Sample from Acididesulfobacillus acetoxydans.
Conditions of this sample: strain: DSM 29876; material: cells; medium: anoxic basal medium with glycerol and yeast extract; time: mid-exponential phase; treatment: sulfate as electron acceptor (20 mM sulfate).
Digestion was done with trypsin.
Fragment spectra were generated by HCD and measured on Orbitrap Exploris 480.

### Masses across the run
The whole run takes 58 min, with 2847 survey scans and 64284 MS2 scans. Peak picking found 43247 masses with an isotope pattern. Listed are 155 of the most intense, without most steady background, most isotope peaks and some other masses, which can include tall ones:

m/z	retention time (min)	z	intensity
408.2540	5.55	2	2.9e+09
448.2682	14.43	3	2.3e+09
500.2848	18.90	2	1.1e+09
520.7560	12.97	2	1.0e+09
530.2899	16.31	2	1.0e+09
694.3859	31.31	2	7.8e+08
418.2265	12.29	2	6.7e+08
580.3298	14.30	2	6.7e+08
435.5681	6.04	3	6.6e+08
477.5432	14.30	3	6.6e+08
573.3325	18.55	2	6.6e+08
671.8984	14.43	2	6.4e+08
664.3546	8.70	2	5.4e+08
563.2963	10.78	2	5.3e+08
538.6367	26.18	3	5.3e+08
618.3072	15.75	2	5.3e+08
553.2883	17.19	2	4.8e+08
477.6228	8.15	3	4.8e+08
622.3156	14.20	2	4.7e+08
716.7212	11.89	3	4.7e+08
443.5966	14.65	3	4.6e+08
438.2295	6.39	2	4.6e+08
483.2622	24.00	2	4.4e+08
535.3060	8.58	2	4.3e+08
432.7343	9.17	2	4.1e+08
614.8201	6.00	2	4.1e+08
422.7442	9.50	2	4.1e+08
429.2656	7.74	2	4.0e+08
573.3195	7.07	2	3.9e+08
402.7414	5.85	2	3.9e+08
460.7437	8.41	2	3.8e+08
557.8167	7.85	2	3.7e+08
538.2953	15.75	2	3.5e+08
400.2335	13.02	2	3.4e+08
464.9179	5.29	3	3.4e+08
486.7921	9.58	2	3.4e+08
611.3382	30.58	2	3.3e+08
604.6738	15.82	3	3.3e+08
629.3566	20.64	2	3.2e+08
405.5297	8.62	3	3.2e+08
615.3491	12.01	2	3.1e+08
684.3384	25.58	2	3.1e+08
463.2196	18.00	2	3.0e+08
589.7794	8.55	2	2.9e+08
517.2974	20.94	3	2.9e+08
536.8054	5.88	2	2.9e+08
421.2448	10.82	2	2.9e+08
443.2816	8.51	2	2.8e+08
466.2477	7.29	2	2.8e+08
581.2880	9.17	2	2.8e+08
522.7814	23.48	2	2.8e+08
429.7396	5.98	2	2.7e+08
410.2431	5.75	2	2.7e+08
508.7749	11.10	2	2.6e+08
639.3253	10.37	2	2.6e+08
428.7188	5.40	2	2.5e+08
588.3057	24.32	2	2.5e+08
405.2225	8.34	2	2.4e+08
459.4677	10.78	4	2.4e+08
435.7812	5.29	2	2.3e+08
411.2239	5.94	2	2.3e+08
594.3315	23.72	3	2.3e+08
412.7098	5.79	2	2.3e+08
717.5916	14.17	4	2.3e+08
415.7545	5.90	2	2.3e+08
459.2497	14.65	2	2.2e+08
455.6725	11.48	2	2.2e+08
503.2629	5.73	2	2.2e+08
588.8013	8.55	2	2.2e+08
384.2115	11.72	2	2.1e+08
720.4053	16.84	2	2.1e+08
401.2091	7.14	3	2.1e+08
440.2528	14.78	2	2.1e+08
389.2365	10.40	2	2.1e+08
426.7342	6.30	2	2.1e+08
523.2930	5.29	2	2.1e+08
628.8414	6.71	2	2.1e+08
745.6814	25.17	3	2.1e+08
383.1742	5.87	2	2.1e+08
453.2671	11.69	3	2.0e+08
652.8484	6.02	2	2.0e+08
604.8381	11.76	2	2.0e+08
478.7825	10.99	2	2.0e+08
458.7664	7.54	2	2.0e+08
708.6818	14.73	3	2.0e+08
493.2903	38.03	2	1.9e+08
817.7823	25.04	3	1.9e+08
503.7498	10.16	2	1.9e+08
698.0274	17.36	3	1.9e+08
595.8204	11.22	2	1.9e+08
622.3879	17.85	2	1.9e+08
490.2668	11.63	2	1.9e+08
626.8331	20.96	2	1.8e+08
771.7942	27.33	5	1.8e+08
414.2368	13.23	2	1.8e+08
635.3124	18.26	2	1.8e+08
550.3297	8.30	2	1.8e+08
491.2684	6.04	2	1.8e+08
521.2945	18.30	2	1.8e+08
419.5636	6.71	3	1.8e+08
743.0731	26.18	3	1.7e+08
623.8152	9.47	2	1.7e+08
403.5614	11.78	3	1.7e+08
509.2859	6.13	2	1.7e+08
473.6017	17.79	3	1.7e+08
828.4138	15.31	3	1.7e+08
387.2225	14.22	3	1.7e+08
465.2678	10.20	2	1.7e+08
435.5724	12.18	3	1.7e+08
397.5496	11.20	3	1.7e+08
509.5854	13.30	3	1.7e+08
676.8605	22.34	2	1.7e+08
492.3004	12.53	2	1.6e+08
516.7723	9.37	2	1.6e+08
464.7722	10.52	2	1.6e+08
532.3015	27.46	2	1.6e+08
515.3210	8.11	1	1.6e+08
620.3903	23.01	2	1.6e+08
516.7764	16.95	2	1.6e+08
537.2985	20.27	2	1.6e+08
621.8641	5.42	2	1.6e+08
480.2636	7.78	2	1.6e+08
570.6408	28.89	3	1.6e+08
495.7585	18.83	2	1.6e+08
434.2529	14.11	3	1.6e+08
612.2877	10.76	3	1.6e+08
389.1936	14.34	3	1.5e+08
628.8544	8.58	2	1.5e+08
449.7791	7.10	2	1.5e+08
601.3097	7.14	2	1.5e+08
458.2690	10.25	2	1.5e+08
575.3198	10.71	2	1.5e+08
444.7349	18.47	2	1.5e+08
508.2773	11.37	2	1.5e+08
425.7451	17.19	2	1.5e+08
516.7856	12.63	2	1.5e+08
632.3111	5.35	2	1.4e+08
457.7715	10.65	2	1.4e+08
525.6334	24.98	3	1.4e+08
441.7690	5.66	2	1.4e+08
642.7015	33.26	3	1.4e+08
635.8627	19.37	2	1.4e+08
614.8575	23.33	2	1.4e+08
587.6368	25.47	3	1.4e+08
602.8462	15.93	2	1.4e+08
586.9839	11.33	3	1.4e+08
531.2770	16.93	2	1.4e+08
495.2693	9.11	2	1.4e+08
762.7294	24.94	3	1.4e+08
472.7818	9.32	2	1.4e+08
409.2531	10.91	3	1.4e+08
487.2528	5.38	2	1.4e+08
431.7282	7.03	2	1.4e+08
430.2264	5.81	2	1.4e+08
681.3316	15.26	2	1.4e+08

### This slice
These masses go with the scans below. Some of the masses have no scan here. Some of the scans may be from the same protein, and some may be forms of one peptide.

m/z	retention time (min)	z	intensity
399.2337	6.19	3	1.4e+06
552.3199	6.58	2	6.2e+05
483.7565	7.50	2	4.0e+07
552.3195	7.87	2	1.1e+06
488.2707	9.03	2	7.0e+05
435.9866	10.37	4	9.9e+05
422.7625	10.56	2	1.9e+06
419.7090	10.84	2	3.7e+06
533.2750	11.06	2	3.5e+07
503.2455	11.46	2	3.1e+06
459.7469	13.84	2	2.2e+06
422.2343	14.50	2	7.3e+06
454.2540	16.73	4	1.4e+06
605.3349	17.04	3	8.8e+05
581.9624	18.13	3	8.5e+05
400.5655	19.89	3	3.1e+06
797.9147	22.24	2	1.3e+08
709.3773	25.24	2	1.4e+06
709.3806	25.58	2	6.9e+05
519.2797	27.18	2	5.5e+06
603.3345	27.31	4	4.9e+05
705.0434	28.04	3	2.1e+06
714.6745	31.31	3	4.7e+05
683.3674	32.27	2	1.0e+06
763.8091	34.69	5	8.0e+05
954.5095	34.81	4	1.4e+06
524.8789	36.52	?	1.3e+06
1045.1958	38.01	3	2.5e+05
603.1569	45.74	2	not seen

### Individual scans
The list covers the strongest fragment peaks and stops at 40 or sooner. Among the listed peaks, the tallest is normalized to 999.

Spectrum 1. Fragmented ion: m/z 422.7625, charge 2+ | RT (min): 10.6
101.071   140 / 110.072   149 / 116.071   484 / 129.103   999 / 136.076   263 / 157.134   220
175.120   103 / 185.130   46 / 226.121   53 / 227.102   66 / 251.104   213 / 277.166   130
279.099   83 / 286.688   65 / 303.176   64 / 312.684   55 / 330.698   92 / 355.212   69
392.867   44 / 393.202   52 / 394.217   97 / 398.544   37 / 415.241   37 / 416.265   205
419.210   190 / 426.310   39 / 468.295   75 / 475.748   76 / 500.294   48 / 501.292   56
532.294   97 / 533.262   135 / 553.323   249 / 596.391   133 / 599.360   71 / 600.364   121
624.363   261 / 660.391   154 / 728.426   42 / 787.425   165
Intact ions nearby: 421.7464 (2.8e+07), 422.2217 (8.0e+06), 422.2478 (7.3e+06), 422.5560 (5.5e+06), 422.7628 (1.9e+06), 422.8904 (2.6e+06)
Interpretation: AIKIPM(+15.99)R
Confidence in the match: probable
Source protein: UPF0229 protein ABC1477 (DEACI_1901, A0A8S0XWT2)
Assigned peaks: 157.134 (a2), 419.210 (y3), 660.391 (y5), 596.391 (y5-CH4SO), 175.120 (y1), 532.294 (y4), 330.698 (y5++), 468.295 (y4-CH4SO), 355.212 (y3-CH4SO), 185.130 (b2), 426.310 (b4)
Another precursor seems to contribute: AKDYYAHLQR [z=3] - 416.265 (y3), 553.323 (y4), 624.363 (y5), 787.425 (y6)

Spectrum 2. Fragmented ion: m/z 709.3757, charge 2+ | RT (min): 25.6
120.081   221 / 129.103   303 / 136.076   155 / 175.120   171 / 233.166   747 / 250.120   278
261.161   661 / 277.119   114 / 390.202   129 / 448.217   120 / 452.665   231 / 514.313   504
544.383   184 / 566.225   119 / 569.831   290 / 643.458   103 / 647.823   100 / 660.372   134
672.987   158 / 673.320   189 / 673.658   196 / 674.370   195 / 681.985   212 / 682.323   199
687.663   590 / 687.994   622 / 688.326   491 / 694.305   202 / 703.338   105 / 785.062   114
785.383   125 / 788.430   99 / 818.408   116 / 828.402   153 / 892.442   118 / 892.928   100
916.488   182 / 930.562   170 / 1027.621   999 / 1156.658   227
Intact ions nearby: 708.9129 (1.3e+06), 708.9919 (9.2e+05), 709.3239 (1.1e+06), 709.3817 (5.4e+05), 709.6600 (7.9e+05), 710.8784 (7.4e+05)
Interpretation: ALGLM(+15.99)QQLVDASR
Confidence in the match: probable
Source protein: UPF0229 protein ABC1477 (DEACI_1901, A0A8S0XWT2)
Assigned peaks: 916.488 (y8), 175.120 (y1), 660.372 (y6), 448.217 (y4), 788.430 (y7)

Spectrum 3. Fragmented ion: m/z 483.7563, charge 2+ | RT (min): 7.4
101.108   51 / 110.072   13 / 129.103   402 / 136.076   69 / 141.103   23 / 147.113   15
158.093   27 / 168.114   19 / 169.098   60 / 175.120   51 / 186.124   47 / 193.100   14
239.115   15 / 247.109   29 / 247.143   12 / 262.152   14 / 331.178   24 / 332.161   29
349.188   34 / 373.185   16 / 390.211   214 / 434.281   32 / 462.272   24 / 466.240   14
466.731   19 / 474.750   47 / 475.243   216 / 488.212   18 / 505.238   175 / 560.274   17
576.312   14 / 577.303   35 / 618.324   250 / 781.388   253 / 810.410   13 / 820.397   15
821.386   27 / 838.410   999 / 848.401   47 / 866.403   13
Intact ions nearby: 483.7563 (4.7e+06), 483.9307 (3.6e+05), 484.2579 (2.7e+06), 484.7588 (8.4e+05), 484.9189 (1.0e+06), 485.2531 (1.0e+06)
Interpretation: KGYLDQSR
Confidence in the match: secure
Source protein: UPF0229 protein ABC1477 (DEACI_1901, A0A8S0XWT2)
Assigned peaks: 838.410 (y7), 781.388 (y6), 618.324 (y5), 475.243 (prec-NH3++), 390.211 (y3), 505.238 (y4), 136.076 (Imm-Y), 169.098 (b2-NH3), 101.108 (a1), 175.120 (y1), 186.124 (b2), 474.750 (prec-H2O++), 577.303 (b5), 349.188 (b3), 434.281 (a4), 332.161 (b3-NH3), 158.093 (y1-NH3), 821.386 (y7-NH3), 331.178 (b3-H2O), 462.272 (b4), 168.114 (b2-H2O), 488.212 (y4-NH3), 560.274 (b5-NH3), 373.185 (y3-NH3), 820.397 (y7-H2O), 262.152 (y2)

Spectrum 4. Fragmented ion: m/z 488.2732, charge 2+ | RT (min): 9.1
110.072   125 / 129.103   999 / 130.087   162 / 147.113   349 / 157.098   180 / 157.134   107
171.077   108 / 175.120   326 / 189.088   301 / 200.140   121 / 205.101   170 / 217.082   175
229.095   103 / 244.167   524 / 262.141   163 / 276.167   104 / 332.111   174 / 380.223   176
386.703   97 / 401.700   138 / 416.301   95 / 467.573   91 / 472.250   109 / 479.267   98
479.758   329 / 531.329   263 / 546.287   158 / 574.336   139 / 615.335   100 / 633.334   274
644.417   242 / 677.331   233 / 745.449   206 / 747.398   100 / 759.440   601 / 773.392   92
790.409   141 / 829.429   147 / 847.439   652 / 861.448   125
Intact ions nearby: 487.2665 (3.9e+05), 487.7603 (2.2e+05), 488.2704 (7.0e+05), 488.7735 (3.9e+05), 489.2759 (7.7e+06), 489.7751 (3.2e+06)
Interpretation: KGLMANVDK
Confidence in the match: secure
Source protein: UPF0229 protein ABC1477 (DEACI_1901, A0A8S0XWT2)
Assigned peaks: 129.103 (y1-H2O), 847.439 (y8), 147.113 (y1), 479.758 (prec-NH3++), 677.331 (y6), 262.141 (y2), 130.087 (y1-NH3), 546.287 (y5), 829.429 (b8), 790.409 (y7), 615.335 (b6), 479.267 (prec-H2O++), 386.703 (y7-H2O++), 773.392 (y7-NH3)
Another precursor seems to contribute: SEDIDKIR [z=2] - 175.120 (y1), 217.082 (b2), 332.111 (b3), 416.301 (y3), 531.329 (y4), 644.417 (y5), 759.440 (y6)

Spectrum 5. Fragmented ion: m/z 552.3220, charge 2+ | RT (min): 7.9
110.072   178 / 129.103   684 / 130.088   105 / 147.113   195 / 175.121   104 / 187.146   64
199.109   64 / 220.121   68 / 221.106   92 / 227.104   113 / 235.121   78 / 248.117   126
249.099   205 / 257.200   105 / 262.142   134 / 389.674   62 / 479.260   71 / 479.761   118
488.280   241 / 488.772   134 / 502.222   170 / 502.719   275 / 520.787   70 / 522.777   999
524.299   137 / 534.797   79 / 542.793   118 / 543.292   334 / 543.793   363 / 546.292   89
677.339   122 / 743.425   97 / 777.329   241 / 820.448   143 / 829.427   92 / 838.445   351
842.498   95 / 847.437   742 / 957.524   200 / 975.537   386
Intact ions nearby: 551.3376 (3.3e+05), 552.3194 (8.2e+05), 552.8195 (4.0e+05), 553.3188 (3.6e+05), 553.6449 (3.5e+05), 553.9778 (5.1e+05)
Compared with scan 4, this peptide measures about 128.10 Da heavier. Recurring here: scan 4's y1, y2, y5, y6 and y8. Moved by the same mass: scan 4's b6 to 743.425 (b7 here), b8 to 957.524 (b9 here).
Interpretation: KKGLMANVDK
Confidence in the match: secure
Source protein: UPF0229 protein ABC1477 (DEACI_1901, A0A8S0XWT2)
Assigned peaks: 847.437 (y8), 129.103 (y1-H2O), 975.537 (y9), 957.524 (b9), 147.113 (y1), 262.142 (y2), 677.339 (y6), 479.761 (y9-NH3++), 257.200 (b2), 130.088 (y1-NH3), 743.425 (b7), 842.498 (b8), 829.427 (y8-H2O), 546.292 (y5), 479.260 (b9++)

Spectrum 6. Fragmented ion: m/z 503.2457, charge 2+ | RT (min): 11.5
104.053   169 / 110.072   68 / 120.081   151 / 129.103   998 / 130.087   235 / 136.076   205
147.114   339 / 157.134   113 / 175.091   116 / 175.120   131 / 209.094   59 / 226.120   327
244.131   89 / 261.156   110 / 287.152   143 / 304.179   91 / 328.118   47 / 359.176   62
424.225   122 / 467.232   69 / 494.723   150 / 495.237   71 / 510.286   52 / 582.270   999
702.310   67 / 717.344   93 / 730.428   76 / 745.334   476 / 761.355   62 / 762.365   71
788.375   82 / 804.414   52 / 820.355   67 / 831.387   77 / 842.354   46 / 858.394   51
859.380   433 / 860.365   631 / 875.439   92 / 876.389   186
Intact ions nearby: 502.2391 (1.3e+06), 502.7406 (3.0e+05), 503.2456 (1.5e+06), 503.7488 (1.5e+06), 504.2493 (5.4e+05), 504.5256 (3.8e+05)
Interpretation: FRYDYNK
Confidence in the match: secure
Source protein: UPF0229 protein ABC1477 (DEACI_1901, A0A8S0XWT2)
Assigned peaks: 582.270 (b4), 129.103 (y1-H2O), 745.334 (b5), 859.380 (b6), 147.114 (y1), 130.087 (y1-NH3), 136.076 (Imm-Y), 120.081 (Imm-F), 287.152 (b2-NH3), 424.225 (y3), 261.156 (y2), 717.344 (a5), 304.179 (b2), 244.131 (y2-NH3), 831.387 (a6), 702.310 (y5), 842.354 (b6-NH3)

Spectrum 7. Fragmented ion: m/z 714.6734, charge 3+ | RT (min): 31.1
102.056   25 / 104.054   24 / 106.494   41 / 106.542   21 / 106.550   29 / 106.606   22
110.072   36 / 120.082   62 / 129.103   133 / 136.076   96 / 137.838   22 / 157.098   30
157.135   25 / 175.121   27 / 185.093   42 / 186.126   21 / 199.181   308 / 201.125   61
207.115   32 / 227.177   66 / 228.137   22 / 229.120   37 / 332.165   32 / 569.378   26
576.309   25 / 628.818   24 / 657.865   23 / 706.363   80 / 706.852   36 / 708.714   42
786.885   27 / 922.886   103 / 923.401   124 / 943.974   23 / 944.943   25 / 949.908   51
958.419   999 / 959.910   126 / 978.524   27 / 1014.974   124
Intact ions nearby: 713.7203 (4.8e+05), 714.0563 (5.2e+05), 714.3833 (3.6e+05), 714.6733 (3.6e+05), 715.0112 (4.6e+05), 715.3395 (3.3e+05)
Interpretation: unidentified

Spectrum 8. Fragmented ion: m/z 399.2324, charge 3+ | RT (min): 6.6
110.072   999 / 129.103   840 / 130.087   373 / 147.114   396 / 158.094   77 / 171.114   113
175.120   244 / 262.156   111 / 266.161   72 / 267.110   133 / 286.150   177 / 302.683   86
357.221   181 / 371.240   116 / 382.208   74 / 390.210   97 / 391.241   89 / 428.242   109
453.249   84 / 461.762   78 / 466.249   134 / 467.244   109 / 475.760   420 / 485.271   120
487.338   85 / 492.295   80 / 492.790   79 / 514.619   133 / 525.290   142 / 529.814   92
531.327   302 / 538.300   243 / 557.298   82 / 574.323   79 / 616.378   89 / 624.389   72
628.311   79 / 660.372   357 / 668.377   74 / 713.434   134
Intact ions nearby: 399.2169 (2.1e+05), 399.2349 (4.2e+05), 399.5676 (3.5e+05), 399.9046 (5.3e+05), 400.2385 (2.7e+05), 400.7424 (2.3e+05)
Interpretation: HKEKVQEAVK
Confidence in the match: secure
Source protein: UPF0229 protein ABC1477 (DEACI_1901, A0A8S0XWT2)
Assigned peaks: 110.072 (Imm-H), 129.103 (y1-H2O), 475.760 (b8++), 147.114 (y1), 130.087 (y1-NH3), 525.290 (b9++), 485.271 (internal-EKVQ), 171.114 (internal-AV), 262.156 (b4++), 467.244 (b8-NH3++), 428.242 (y4-H2O), 529.814 (y9++), 302.683 (b5-H2O++), 557.298 (y5-NH3), 574.323 (y5), 266.161 (b2)

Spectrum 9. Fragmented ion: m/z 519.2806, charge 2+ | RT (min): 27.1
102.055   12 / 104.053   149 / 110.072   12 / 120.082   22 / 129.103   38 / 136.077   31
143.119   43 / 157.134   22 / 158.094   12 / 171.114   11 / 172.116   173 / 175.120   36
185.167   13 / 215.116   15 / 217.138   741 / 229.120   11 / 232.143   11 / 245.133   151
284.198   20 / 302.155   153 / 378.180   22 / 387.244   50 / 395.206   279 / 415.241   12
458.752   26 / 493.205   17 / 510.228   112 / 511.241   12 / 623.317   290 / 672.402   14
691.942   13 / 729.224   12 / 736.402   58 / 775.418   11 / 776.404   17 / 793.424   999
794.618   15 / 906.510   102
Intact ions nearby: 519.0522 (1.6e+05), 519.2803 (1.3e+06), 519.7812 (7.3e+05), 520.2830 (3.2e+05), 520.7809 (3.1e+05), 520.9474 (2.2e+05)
Interpretation: MIGIIDYGR
Confidence in the match: secure
Source protein: Imidazole glycerol phosphate synthase subunit HisH (hisH, A0A8S0XZ70)
Assigned peaks: 793.424 (y7), 217.138 (a2), 623.317 (y5), 395.206 (y3), 302.155 (b3), 245.133 (b2), 104.053 (Imm-M), 510.228 (y4), 906.510 (y8), 736.402 (y6), 387.244 (a4), 143.119 (internal-IG-CO), 175.120 (y1), 136.077 (Imm-Y), 378.180 (y3-NH3), 284.198 (internal-IGI), 493.205 (y4-NH3), 776.404 (y7-NH3), 215.116 (y2-NH3), 415.241 (b4), 158.094 (y1-NH3), 171.114 (internal-IG), 232.143 (y2), 775.418 (y7-H2O), 229.120 (internal-ID)

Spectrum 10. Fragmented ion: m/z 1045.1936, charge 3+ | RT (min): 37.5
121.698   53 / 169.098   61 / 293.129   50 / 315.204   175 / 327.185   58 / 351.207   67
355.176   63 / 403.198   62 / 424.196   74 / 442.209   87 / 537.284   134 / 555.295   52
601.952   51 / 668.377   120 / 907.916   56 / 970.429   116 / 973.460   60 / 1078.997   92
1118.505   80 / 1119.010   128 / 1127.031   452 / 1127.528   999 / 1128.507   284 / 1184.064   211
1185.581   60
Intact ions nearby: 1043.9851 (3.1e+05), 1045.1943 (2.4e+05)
Interpretation: IVPAWSILPPNMPGYQ(+0.98)ENPSGYKYDPAK
Confidence in the match: outside chance
Competing matches: IVPAWSILPPNMPGYQEN(+0.98)PSGYKYDPAK [outside chance]; IVPAWSILPPN(+0.98)MPGYQENPSGYKYDPAK [outside chance]
Localization is not certain.
Source protein: Heme-binding protein A (DEACI_2838, A0A8S0Y3K4), if the peptide is right
Assigned peaks for the first candidate: 1127.528 (y20++), 1184.064 (y21++), 315.204 (y3), 1119.010 (y20-NH3++), 1078.997 (y19++), 1118.505 (y20-H2O++), 169.098 (internal-PA), 973.460 (y17++), 907.916 (y16++), 555.295 (internal-PAWSI)

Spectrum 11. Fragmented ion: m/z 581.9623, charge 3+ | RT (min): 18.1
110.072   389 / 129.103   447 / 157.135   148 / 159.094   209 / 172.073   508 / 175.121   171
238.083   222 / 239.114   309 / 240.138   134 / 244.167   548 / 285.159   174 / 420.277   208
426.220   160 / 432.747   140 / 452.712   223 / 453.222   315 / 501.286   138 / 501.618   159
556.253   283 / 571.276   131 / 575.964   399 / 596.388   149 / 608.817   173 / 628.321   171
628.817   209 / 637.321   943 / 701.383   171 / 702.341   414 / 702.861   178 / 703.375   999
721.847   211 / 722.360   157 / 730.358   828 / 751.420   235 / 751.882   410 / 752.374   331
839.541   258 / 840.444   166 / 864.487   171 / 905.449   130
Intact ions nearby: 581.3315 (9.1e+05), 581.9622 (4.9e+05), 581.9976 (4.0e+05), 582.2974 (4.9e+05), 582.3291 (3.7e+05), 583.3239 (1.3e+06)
Interpretation: GNIWGTQFHPEKSSR
Confidence in the match: secure
Source protein: Imidazole glycerol phosphate synthase subunit HisH (hisH, A0A8S0XZ70)
Assigned peaks: 703.375 (y6), 637.321 (y11++), 730.358 (y12++), 172.073 (b2), 575.964 (prec-H2O+++), 110.072 (Imm-H), 453.222 (b4-H2O), 721.847 (y12-NH3++), 159.094 (Imm-W), 628.817 (y11-NH3++), 285.159 (b3), 608.817 (y10++), 175.121 (y1), 628.321 (y11-H2O++), 840.444 (y7)

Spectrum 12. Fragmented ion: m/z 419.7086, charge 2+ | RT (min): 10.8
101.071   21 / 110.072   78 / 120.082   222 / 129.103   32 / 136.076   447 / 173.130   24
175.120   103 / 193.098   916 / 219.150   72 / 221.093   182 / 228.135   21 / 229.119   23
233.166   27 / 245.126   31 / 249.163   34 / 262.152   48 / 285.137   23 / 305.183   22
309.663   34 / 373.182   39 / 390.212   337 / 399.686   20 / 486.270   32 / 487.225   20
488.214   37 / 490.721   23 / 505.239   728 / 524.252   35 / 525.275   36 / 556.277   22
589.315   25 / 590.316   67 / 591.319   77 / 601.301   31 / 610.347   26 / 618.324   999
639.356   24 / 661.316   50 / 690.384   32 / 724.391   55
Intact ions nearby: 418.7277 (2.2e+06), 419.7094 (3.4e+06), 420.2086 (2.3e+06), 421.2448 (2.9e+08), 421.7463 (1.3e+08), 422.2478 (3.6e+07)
Compared with scan 3, the neutral mass is about 128.10 Da lighter. Shared peaks include that scan's y1, y2, y3, y4 and y5. Shifted by that mass: scan 3's b3 to 221.093 (b2 here).
Interpretation: GYLDQSR
Confidence in the match: secure
Source protein: UPF0229 protein ABC1477 (DEACI_1901, A0A8S0XWT2)
Assigned peaks: 618.324 (y5), 193.098 (a2), 505.239 (y4), 136.076 (Imm-Y), 390.212 (y3), 221.093 (b2), 175.120 (y1), 262.152 (y2), 373.182 (y3-NH3), 488.214 (y4-NH3), 309.663 (y5++), 601.301 (y5-NH3), 245.126 (y2-NH3), 229.119 (internal-LD), 101.071 (Imm-Q), 487.225 (y4-H2O)

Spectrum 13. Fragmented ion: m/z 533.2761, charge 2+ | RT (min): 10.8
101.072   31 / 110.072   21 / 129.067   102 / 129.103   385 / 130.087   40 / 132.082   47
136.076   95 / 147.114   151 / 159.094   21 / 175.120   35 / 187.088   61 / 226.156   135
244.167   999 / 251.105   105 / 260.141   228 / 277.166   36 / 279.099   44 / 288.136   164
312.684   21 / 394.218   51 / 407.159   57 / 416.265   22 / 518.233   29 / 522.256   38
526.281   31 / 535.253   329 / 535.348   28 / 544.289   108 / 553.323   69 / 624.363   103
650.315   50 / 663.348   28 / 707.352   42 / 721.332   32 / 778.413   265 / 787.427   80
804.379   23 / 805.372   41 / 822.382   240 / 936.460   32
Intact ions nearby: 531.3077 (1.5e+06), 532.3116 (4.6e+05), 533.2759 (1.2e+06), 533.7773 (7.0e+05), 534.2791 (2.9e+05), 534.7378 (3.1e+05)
Interpretation: TWKQYDPK
Confidence in the match: secure
Source protein: Heme-binding protein A (DEACI_2838, A0A8S0Y3K4)
Assigned peaks: 244.167 (y2), 129.103 (y1-H2O), 535.253 (internal-KQYD), 778.413 (y6), 822.382 (b6), 260.141 (a2), 288.136 (b2), 147.114 (y1), 226.156 (y2-H2O), 544.289 (b4), 251.105 (internal-YD-CO), 136.076 (Imm-Y), 407.159 (internal-QYD), 650.315 (y5), 279.099 (internal-YD), 707.352 (b5), 130.087 (y1-NH3), 522.256 (y4), 526.281 (b4-H2O), 101.072 (Imm-Q), 804.379 (b6-H2O), 159.094 (Imm-W)

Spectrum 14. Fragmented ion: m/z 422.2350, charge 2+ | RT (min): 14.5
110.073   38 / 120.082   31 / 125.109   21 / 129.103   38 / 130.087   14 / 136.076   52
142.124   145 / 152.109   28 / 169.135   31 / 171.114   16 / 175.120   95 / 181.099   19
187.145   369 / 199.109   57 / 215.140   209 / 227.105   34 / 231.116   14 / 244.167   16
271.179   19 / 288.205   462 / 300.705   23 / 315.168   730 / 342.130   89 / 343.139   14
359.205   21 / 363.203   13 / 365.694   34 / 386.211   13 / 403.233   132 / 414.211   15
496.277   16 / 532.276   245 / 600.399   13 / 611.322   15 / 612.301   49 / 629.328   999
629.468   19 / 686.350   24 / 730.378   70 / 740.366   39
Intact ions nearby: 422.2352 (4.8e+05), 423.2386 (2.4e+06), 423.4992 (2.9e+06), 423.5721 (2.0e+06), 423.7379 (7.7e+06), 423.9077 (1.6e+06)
Interpretation: ITPEDLR
Confidence in the match: secure
Source protein: UPF0229 protein ABC1477 (DEACI_1901, A0A8S0XWT2)
Assigned peaks: 629.328 (y5), 315.168 (y5++), 288.205 (y2), 187.145 (a2), 532.276 (y4), 215.140 (b2), 403.233 (y3), 175.120 (y1), 342.130 (internal-PED), 730.378 (y6), 199.109 (internal-TP), 612.301 (y5-NH3), 227.105 (internal-PE), 365.694 (y6++), 181.099 (internal-TP-H2O), 271.179 (y2-NH3), 171.114 (internal-TP-CO), 611.322 (y5-H2O)

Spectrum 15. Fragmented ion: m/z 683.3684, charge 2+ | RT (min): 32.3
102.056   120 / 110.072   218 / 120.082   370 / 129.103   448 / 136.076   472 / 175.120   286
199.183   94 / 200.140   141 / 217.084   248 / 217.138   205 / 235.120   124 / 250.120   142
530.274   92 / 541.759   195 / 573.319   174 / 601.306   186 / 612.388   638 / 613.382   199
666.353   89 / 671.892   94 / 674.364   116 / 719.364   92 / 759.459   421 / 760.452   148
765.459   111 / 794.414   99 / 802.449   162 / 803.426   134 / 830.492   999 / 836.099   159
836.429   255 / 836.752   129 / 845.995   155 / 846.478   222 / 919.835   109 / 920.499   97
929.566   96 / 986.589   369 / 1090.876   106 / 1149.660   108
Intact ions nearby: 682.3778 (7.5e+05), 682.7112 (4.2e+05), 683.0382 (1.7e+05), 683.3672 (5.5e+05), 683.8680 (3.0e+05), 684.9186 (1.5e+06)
Interpretation: SEYGVAFPALVGR
Confidence in the match: secure
Source protein: Imidazole glycerol phosphate synthase subunit HisH (hisH, A0A8S0XZ70)
Assigned peaks: 830.492 (y8), 612.388 (y6), 136.076 (Imm-Y), 759.459 (y7), 120.082 (Imm-F), 986.589 (y10), 175.120 (y1), 217.084 (b2), 102.056 (Imm-E), 674.364 (prec-H2O++), 1149.660 (y11), 929.566 (y9)

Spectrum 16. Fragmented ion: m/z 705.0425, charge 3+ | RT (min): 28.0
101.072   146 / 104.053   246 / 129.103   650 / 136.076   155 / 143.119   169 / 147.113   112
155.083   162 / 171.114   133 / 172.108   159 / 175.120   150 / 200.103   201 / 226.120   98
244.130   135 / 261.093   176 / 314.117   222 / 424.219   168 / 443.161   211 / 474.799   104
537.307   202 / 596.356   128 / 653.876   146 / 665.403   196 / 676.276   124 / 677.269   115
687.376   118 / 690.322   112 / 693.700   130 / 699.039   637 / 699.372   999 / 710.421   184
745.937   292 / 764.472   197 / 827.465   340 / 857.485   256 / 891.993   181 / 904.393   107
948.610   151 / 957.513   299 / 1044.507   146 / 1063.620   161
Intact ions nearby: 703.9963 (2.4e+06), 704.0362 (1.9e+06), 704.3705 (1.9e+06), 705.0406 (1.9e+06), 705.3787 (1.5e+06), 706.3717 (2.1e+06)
Interpretation: QAMEYAIDKDALVKLYNK
Confidence in the match: secure
Source protein: Heme-binding protein A (DEACI_2838, A0A8S0Y3K4)
Assigned peaks: 699.372 (prec-NH3+++), 129.103 (y1-H2O), 699.039 (prec-H2O+++), 827.465 (y14++), 957.513 (y16++), 745.937 (y13++), 104.053 (Imm-M), 314.117 (b3-NH3), 443.161 (b4-NH3), 537.307 (y4), 200.103 (b2), 764.472 (y6), 665.403 (y5), 710.421 (y12++), 891.993 (y15++), 261.093 (internal-ME), 424.219 (y3), 1063.620 (y9), 172.108 (a2), 136.076 (Imm-Y), 101.072 (a1), 653.876 (y11++), 244.130 (y2-NH3), 596.356 (y10++), 676.276 (b6-H2O), 677.269 (b6-NH3), 147.113 (y1), 904.393 (b8-H2O), 474.799 (y8++)

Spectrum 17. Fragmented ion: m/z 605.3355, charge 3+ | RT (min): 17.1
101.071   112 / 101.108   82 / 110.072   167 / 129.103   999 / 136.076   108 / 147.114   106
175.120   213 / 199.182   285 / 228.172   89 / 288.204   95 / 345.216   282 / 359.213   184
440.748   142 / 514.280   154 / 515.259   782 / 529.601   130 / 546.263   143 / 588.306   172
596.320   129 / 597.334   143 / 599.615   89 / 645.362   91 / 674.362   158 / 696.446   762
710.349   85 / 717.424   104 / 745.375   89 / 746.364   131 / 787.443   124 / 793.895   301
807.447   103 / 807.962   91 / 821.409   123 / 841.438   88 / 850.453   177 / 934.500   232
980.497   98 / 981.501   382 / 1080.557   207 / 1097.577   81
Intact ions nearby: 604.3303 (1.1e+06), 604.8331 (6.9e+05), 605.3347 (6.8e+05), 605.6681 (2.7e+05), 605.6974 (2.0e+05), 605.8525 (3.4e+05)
Interpretation: LVRNPHYFLKDAQGR
Confidence in the match: probable
Source protein: Heme-binding protein A (DEACI_2838, A0A8S0Y3K4)
Assigned peaks: 934.500 (y8), 175.120 (y1), 1080.557 (y9-NH3), 359.213 (b6++), 110.072 (Imm-H), 674.362 (y6), 514.280 (b8++), 546.263 (y5), 440.748 (b7++), 787.443 (y7), 101.071 (Imm-Q), 136.076 (Imm-Y), 717.424 (b6), 101.108 (Imm-K), 1097.577 (y9)

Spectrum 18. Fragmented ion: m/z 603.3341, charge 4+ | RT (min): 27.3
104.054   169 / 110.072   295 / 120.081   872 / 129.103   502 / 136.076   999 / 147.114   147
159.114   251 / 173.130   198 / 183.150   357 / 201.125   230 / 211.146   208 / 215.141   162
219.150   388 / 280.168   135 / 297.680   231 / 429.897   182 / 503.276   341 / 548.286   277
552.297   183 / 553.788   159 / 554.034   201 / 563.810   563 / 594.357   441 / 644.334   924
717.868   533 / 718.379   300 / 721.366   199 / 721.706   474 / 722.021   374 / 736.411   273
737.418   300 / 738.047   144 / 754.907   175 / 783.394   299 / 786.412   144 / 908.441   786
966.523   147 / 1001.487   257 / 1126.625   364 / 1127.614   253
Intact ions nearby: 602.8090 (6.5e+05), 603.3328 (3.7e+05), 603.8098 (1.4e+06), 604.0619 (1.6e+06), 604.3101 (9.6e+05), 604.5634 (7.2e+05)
Interpretation: ELLKQAGYPNGLPGVHPMVYVK
Confidence in the match: uncertain
Source protein: Heme-binding protein A (DEACI_2838, A0A8S0Y3K4), if the peptide is right
Assigned peaks: 136.076 (Imm-Y), 563.810 (y10++), 129.103 (y1-H2O), 594.357 (b5-H2O), 1126.625 (y10), 503.276 (y14+++), 110.072 (Imm-H), 736.411 (y6), 297.680 (b5-H2O++), 104.054 (Imm-M), 215.141 (a2), 147.114 (y1)

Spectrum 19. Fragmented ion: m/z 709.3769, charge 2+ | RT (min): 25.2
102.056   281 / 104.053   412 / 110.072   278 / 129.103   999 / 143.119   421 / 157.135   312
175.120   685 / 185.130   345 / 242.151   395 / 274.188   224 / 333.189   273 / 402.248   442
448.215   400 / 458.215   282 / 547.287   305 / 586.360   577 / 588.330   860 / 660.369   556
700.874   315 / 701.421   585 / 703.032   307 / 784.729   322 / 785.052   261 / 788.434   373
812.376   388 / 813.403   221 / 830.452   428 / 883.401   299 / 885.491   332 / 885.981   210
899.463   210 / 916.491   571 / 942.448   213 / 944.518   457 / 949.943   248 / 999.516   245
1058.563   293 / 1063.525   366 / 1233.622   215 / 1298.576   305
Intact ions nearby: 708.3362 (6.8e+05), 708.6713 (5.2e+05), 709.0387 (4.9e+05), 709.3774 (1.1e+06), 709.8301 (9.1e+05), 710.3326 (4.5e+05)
Same precursor as scan 2 and at about the same time. Shared peaks include that scan's y1, y4, y6, y7 and y8.
Interpretation: ALGLM(+15.99)QQLVDASR
Confidence in the match: probable
Source protein: UPF0229 protein ABC1477 (DEACI_1901, A0A8S0XWT2)
Assigned peaks: 175.120 (y1), 916.491 (y8), 660.369 (y6), 104.053 (Imm-M), 448.215 (y4), 242.151 (b3), 788.434 (y7), 1063.525 (y9), 185.130 (b2), 700.874 (prec-NH3++), 157.135 (a2), 547.287 (y5), 333.189 (y3), 1233.622 (y11), 899.463 (y8-NH3)

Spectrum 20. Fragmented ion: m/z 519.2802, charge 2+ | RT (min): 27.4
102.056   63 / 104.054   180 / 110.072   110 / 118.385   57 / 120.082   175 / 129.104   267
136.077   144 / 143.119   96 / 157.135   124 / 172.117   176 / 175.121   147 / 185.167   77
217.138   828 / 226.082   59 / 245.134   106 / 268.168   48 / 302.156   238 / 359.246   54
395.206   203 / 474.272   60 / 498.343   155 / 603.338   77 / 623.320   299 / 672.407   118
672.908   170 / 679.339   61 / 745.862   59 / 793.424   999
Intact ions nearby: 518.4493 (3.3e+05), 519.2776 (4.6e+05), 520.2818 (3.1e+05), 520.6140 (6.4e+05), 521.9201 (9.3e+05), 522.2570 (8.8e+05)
The same precursor as scan 9 and at about the same time. Shared peaks include that scan's b2, b3, y1, y3, y5 and y7.
Interpretation: MIGIIDYGR
Confidence in the match: secure
Source protein: Imidazole glycerol phosphate synthase subunit HisH (hisH, A0A8S0XZ70)
Assigned peaks: 793.424 (y7), 217.138 (a2), 623.320 (y5), 302.156 (b3), 395.206 (y3), 104.054 (Imm-M), 175.121 (y1), 136.077 (Imm-Y), 245.134 (b2)

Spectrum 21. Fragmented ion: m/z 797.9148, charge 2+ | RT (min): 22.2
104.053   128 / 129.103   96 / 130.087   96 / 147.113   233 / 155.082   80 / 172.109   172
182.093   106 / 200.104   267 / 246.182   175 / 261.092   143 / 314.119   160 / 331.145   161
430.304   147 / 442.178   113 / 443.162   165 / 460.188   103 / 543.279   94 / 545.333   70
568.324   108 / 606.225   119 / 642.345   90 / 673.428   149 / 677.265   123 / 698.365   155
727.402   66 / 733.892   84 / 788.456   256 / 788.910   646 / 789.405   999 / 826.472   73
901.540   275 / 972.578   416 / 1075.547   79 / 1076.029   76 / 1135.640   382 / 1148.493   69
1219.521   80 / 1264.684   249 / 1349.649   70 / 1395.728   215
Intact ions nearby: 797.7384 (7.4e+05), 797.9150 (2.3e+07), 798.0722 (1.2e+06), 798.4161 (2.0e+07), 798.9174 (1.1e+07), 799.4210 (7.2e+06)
Compared with scan 16, the neutral mass is about 518.29 Da lighter. The peaks in common include scan 16's b2 and y1. Moved by the same mass, divided by the ion's charge: scan 16's y6 to 246.182 (y2 here), y9 to 545.333 (y5 here), y14++ to 568.324 (y10++ here), y16++ to 698.365 (y12++ here).
Interpretation: QAMEYAIDKDALVK
Confidence in the match: secure
Source protein: Heme-binding protein A (DEACI_2838, A0A8S0Y3K4)
Assigned peaks: 789.405 (prec-NH3++), 788.910 (prec-H2O++), 972.578 (y9), 1135.640 (y10), 901.540 (y8), 200.104 (b2), 788.456 (y7), 1264.684 (y11), 147.113 (y1), 1395.728 (y12), 246.182 (y2), 172.109 (a2), 443.162 (b4-NH3), 331.145 (b3), 314.119 (b3-NH3), 698.365 (y12++), 673.428 (y6), 430.304 (y4), 261.092 (internal-ME), 104.053 (Imm-M), 677.265 (b6-NH3), 606.225 (b5-NH3), 442.178 (b4-H2O), 568.324 (y10++), 182.093 (b2-H2O), 460.188 (b4), 129.103 (y1-H2O), 130.087 (y1-NH3), 733.892 (y13++), 545.333 (y5), 1349.649 (b12), 1148.493 (b10-NH3)

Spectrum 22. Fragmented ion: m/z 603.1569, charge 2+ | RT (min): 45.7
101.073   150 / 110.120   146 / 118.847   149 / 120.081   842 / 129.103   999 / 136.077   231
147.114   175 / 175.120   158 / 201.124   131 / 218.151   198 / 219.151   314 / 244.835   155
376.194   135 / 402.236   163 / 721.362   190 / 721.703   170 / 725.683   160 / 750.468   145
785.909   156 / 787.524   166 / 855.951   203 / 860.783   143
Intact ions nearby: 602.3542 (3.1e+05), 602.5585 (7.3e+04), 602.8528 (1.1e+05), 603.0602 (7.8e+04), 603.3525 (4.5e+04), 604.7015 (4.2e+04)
Interpretation: unassigned

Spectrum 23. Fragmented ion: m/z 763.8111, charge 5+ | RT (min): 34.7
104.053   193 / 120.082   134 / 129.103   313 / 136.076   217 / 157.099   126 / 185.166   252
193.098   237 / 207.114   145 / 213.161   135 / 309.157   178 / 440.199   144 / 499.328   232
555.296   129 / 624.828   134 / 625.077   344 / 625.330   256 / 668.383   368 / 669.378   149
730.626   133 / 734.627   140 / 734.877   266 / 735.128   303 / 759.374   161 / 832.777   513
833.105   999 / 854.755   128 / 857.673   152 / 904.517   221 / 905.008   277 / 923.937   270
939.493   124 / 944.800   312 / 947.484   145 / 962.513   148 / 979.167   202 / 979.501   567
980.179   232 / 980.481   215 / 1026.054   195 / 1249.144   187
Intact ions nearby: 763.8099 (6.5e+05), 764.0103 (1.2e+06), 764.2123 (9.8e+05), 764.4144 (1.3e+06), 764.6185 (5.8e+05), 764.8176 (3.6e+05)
Interpretation: IVPAWSILPPNMPGYQENPSGYKYDPAKAKELLK
Confidence in the match: uncertain
Source protein: Heme-binding protein A (DEACI_2838, A0A8S0Y3K4), if the peptide is right
Assigned peaks: 833.105 (y22+++ isotope), 979.501 (y26+++ isotope), 832.777 (y22+++), 668.383 (internal-PAWSIL), 129.103 (y1-H2O), 185.166 (a2), 499.328 (y9++), 904.517 (y16++), 136.076 (Imm-Y), 979.167 (y26+++), 1026.054 (y18++), 104.053 (Imm-M), 309.157 (internal-PPN), 440.199 (internal-PPNM), 213.161 (b2), 555.296 (internal-PAWSI)

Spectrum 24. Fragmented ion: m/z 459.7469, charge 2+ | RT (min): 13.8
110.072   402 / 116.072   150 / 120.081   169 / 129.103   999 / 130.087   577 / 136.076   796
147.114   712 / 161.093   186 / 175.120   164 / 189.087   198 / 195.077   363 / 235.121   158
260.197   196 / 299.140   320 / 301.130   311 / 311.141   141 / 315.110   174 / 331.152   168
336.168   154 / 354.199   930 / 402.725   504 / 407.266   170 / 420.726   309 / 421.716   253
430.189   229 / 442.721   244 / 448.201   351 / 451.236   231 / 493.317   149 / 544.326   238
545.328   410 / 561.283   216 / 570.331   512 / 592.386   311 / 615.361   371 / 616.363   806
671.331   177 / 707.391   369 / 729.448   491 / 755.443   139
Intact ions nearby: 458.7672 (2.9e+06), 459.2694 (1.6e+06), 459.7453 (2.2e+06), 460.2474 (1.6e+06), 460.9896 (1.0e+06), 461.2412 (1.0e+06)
Interpretation: NPHYFLK
Confidence in the match: secure
Source protein: Heme-binding protein A (DEACI_2838, A0A8S0Y3K4)
Assigned peaks: 129.103 (y1-H2O), 354.199 (y5++), 136.076 (Imm-Y), 147.114 (y1), 130.087 (y1-NH3), 570.331 (y4), 402.725 (y6++), 110.072 (Imm-H), 707.391 (y5), 195.077 (b2-NH3), 448.201 (internal-HYF), 301.130 (internal-HY), 451.236 (prec-NH3++), 561.283 (internal-HYFL), 260.197 (y2), 407.266 (y3), 120.081 (Imm-F), 331.152 (b3-H2O), 235.121 (internal-PH), 311.141 (internal-YF)

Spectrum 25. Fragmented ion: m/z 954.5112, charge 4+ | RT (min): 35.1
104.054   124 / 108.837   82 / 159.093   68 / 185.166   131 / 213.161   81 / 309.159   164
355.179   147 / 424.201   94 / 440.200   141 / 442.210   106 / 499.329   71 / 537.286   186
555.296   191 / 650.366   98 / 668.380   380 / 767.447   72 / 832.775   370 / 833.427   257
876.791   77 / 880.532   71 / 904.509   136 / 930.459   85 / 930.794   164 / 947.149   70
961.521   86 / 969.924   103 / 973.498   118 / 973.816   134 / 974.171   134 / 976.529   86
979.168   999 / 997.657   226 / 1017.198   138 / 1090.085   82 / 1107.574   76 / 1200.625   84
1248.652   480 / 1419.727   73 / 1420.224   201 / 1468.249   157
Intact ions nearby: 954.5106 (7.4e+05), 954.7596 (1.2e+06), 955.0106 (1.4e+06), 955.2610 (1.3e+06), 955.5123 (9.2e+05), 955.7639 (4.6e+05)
Interpretation: IVPAWSILPPNMPGYQENPSGYKYDPAKAKELLK
Confidence in the match: probable
Source protein: Heme-binding protein A (DEACI_2838, A0A8S0Y3K4)
Assigned peaks: 979.168 (y26+++), 1248.652 (y22++), 668.380 (internal-PAWSIL), 832.775 (y22+++), 997.657 (y9), 1420.224 (y25++ isotope), 555.296 (internal-PAWSI), 309.159 (internal-PPN), 1468.249 (y26++), 355.179 (internal-PAW), 440.200 (internal-PPNM), 904.509 (y16++), 185.166 (a2), 104.054 (Imm-M), 442.210 (internal-PAWS), 961.521 (y17++), 1090.085 (y19++), 213.161 (b2), 1419.727 (y25++), 767.447 (b7), 880.532 (b8), 499.329 (y9++), 159.093 (Imm-W)

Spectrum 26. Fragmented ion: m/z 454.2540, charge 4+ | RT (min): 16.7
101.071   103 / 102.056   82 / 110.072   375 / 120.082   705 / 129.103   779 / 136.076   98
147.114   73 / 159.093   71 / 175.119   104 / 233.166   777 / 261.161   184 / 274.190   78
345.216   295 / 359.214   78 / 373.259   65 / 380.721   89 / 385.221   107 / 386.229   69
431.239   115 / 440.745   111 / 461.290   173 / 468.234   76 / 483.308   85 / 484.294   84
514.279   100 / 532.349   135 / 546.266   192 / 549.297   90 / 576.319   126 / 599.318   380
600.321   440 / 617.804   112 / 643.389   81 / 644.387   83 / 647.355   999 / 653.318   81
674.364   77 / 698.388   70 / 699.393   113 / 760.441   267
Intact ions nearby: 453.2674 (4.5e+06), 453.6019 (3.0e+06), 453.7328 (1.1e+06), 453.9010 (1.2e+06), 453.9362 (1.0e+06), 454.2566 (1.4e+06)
Same neutral mass as scan 17, in a different charge state and at about the same time. The peaks in common include that scan's b6++, b7++, b8++, y1, y5 and y6.
Interpretation: LVRNPHYFLKDAQGR
Confidence in the match: secure
Source protein: Heme-binding protein A (DEACI_2838, A0A8S0Y3K4)
Assigned peaks: 120.082 (Imm-F), 110.072 (Imm-H), 546.266 (y5), 431.239 (y4), 440.745 (b7++), 385.221 (y7-H2O++), 175.119 (y1), 101.071 (Imm-Q), 514.279 (b8++), 136.076 (Imm-Y), 549.297 (y9++), 483.308 (b4), 359.214 (b6++), 674.364 (y6)
Another precursor seems to contribute: RIDVDVQTGKVK [z=3] - 147.114 (y1), 484.294 (b4), 532.349 (y5), 599.318 (b5), 698.388 (b6)

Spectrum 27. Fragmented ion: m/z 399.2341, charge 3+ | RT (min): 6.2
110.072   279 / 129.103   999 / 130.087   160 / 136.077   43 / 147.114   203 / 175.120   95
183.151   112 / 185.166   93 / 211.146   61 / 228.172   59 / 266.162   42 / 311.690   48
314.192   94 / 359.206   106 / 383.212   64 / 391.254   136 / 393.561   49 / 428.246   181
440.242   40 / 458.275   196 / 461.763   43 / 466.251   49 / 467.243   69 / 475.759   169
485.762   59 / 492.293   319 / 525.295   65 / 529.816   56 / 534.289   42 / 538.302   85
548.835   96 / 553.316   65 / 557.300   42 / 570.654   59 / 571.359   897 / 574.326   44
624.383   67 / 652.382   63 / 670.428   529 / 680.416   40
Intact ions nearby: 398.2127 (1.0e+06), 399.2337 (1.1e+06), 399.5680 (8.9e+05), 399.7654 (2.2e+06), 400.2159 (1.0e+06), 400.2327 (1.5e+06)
Same precursor as scan 8 and at about the same time. Shared peaks include that scan's b2, b8++, b9++, y1, y5 and y9++.
Interpretation: HKEKVQEAVK
Confidence in the match: secure
Source protein: UPF0229 protein ABC1477 (DEACI_1901, A0A8S0XWT2)
Assigned peaks: 129.103 (y1-H2O), 110.072 (Imm-H), 147.114 (y1), 475.759 (b8++), 130.087 (y1-NH3), 467.243 (b8-NH3++), 525.295 (b9++), 529.816 (y9++), 393.561 (prec-NH3+++), 311.690 (b5++), 574.326 (y5), 266.162 (b2), 557.300 (y5-NH3), 440.242 (b7++)
Another precursor seems to contribute: KVLVSPR [z=2] - 175.120 (y1), 228.172 (b2), 359.206 (y3), 458.275 (y4), 571.359 (y5), 670.428 (y6)

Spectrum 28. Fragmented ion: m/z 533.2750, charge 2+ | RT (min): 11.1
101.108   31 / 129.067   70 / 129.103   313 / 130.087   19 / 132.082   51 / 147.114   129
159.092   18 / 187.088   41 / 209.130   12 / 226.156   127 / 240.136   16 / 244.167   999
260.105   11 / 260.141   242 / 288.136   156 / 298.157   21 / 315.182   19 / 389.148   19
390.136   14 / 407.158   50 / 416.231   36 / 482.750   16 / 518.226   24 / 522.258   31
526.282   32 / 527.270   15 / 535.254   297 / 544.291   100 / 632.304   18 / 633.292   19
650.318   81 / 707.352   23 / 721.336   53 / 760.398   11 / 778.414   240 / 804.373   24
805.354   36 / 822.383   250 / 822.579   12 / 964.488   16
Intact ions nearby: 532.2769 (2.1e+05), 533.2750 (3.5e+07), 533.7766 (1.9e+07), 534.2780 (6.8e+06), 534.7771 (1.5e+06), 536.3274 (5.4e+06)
The same precursor as scan 13 and at about the same time. The peaks in common include scan 13's b4, b5, b6, y1, y2, y4, y5 and y6.
Interpretation: TWKQYDPK
Confidence in the match: secure
Source protein: Heme-binding protein A (DEACI_2838, A0A8S0Y3K4)
Assigned peaks: 244.167 (y2), 129.103 (y1-H2O), 535.254 (internal-KQYD), 822.383 (b6), 260.141 (a2), 778.414 (y6), 288.136 (b2), 147.114 (y1), 226.156 (y2-H2O), 544.291 (b4), 650.318 (y5), 407.158 (internal-QYD), 805.354 (b6-NH3), 416.231 (b3), 526.282 (b4-H2O), 522.258 (y4), 101.108 (Imm-K), 804.373 (b6-H2O), 707.352 (b5), 130.087 (y1-NH3), 633.292 (y5-NH3), 315.182 (internal-WK), 632.304 (y5-H2O), 159.092 (Imm-W), 964.488 (y7), 482.750 (y7++), 760.398 (y6-H2O)

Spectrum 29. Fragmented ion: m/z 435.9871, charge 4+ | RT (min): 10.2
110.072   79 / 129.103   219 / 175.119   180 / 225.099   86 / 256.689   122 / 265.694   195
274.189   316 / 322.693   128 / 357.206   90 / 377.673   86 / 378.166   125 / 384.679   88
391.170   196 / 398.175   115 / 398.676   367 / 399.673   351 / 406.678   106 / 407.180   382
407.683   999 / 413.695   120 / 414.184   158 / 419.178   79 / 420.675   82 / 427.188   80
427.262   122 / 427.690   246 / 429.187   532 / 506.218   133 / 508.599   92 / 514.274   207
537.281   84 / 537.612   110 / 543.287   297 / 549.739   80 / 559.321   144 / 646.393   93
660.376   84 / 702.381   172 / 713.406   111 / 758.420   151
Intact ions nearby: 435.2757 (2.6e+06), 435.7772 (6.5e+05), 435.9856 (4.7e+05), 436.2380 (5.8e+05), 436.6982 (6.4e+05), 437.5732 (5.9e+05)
Interpretation: ISHDRPEFNDVRKK
Confidence in the match: uncertain
Source protein: UPF0229 protein ABC1477 (DEACI_1901, A0A8S0XWT2), if the peptide is right
Assigned peaks: 543.287 (y13+++), 129.103 (y1-H2O), 514.274 (y12+++), 265.694 (y4++), 702.381 (y11++), 110.072 (Imm-H)

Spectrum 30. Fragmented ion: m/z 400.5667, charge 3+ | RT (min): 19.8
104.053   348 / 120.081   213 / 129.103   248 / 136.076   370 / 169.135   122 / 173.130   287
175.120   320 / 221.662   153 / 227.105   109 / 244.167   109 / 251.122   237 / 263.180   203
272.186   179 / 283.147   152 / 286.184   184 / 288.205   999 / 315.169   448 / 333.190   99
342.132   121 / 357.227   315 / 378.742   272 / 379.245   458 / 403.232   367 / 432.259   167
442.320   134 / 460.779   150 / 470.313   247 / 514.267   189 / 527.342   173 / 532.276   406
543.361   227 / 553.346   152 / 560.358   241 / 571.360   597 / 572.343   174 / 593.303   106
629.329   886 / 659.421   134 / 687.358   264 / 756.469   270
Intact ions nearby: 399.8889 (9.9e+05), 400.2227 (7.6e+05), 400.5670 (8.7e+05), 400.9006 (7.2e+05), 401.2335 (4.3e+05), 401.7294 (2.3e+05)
Against scan 14, the neutral mass is about 356.22 Da heavier. Shared peaks include that scan's y1, y2, y3, y4, y5 and y5++. Shifted by that mass: that scan's b2 to 571.360 (b5 here).
Interpretation: SLRITPEDLR
Confidence in the match: secure
Source protein: UPF0229 protein ABC1477 (DEACI_1901, A0A8S0XWT2)
Assigned peaks: 288.205 (y2), 629.329 (y5), 571.360 (b5), 315.169 (y5++), 532.276 (y4), 403.232 (y3), 175.120 (y1), 357.227 (b3), 173.130 (a2), 470.313 (b4), 543.361 (a5), 514.267 (y4-H2O), 286.184 (b5++), 553.346 (b5-H2O), 442.320 (a4), 342.132 (internal-PED), 227.105 (internal-PE)
Another precursor seems to contribute: MFYPVKVGTR [z=3] - 333.190 (y3), 432.259 (y4), 560.358 (y5), 659.421 (y6)

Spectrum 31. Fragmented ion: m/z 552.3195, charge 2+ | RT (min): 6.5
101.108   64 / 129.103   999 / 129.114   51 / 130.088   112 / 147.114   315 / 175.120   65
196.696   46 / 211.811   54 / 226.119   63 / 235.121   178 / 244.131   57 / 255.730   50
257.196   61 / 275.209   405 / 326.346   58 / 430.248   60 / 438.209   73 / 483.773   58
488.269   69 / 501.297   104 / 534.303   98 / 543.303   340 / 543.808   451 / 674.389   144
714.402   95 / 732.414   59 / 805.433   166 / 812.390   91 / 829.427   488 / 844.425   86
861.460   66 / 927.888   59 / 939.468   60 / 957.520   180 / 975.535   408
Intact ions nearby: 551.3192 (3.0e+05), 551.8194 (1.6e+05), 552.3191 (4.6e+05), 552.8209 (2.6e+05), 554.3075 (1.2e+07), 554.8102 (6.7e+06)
Compared with scan 4, the neutral mass is about 128.09 Da heavier. Recurring here: that scan's b8 and y1. Shifted by that mass: that scan's y5 to 674.389 (y6 here), y6 to 805.433 (y7 here), y8 to 975.535 (y9 here).
Interpretation: KGLMANVDKK
Confidence in the match: secure
Source protein: UPF0229 protein ABC1477 (DEACI_1901, A0A8S0XWT2)
Assigned peaks: 129.103 (y1-H2O), 829.427 (b8), 543.808 (prec-NH3++), 975.535 (y9), 275.209 (y2), 543.303 (prec-H2O++), 147.114 (y1), 957.520 (b9), 805.433 (y7), 674.389 (y6), 130.088 (y1-NH3), 714.402 (b7), 812.390 (b8-NH3), 488.269 (y9++), 101.108 (a1), 257.196 (y2-H2O), 430.248 (b4), 244.131 (internal-DK)

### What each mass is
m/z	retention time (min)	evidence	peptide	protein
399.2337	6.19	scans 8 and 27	HKEKVQEAVK	UPF0229 protein ABC1477 (A0A8S0XWT2)
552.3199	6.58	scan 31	KGLMANVDKK	UPF0229 protein ABC1477 (A0A8S0XWT2)
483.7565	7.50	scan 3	KGYLDQSR	UPF0229 protein ABC1477 (A0A8S0XWT2)
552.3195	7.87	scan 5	KKGLMANVDK	UPF0229 protein ABC1477 (A0A8S0XWT2)
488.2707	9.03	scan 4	KGLMANVDK	UPF0229 protein ABC1477 (A0A8S0XWT2)
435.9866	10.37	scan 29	ISHDRPEFNDVRKK (uncertain)	UPF0229 protein ABC1477 (A0A8S0XWT2), if the peptide is right
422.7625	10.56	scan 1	AIKIPM(+15.99)R	UPF0229 protein ABC1477 (A0A8S0XWT2)
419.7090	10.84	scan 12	GYLDQSR	UPF0229 protein ABC1477 (A0A8S0XWT2)
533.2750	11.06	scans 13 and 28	TWKQYDPK	Heme-binding protein A (A0A8S0Y3K4)
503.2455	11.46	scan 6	FRYDYNK	UPF0229 protein ABC1477 (A0A8S0XWT2)
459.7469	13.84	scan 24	NPHYFLK	Heme-binding protein A (A0A8S0Y3K4)
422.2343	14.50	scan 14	ITPEDLR	UPF0229 protein ABC1477 (A0A8S0XWT2)
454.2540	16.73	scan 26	LVRNPHYFLKDAQGR	Heme-binding protein A (A0A8S0Y3K4)
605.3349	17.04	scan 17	LVRNPHYFLKDAQGR	Heme-binding protein A (A0A8S0Y3K4)
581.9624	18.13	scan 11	GNIWGTQFHPEKSSR	hisH
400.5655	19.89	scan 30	SLRITPEDLR	UPF0229 protein ABC1477 (A0A8S0XWT2)
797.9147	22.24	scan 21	QAMEYAIDKDALVK	Heme-binding protein A (A0A8S0Y3K4)
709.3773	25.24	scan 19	ALGLM(+15.99)QQLVDASR	UPF0229 protein ABC1477 (A0A8S0XWT2)
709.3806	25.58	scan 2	ALGLM(+15.99)QQLVDASR	UPF0229 protein ABC1477 (A0A8S0XWT2)
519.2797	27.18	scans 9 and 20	MIGIIDYGR	hisH
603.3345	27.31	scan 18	ELLKQAGYPNGLPGVHPMVYVK (uncertain)	Heme-binding protein A (A0A8S0Y3K4), if the peptide is right
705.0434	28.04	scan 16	QAMEYAIDKDALVKLYNK	Heme-binding protein A (A0A8S0Y3K4)
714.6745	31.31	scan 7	unknown	-
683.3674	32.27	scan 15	SEYGVAFPALVGR	hisH
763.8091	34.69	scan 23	IVPAWSILPPNMPGYQENPSGYKYDPAKAKELLK (uncertain)	Heme-binding protein A (A0A8S0Y3K4), if the peptide is right
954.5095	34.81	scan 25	IVPAWSILPPNMPGYQENPSGYKYDPAKAKELLK	Heme-binding protein A (A0A8S0Y3K4)
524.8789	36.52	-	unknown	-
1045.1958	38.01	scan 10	IVPAWSILPPNMPGYQ(+0.98)ENPSGYKYDPAK (only a guess)	Heme-binding protein A (A0A8S0Y3K4), if the peptide is right
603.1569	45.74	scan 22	unknown	-

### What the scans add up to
- Scans 1, 2, 3, 4, 5, 6, 8, 12, 14, 19, 27, 30 and 31: 11 peptides of UPF0229 protein ABC1477 (DEACI_1901, A0A8S0XWT2). These scans cover residues 17-34, 54-60, 67-73, 157-167, 261-270 and 392-404 of its 452 residues. Scan 29 may belong here too.
- Scans 9, 11, 15 and 20: 3 peptides of Imidazole glycerol phosphate synthase subunit HisH (hisH, A0A8S0XZ70). These scans cover residues 1-9 and 160-187 of its 209 residues.
- Scans 13, 16, 17, 21, 24, 25, 26 and 28: 6 peptides of Heme-binding protein A (DEACI_2838, A0A8S0Y3K4). These scans cover residues 55-62, 242-256, 334-351 and 353-386 of its 564 residues. Scans 10, 18 and 23 may belong here too.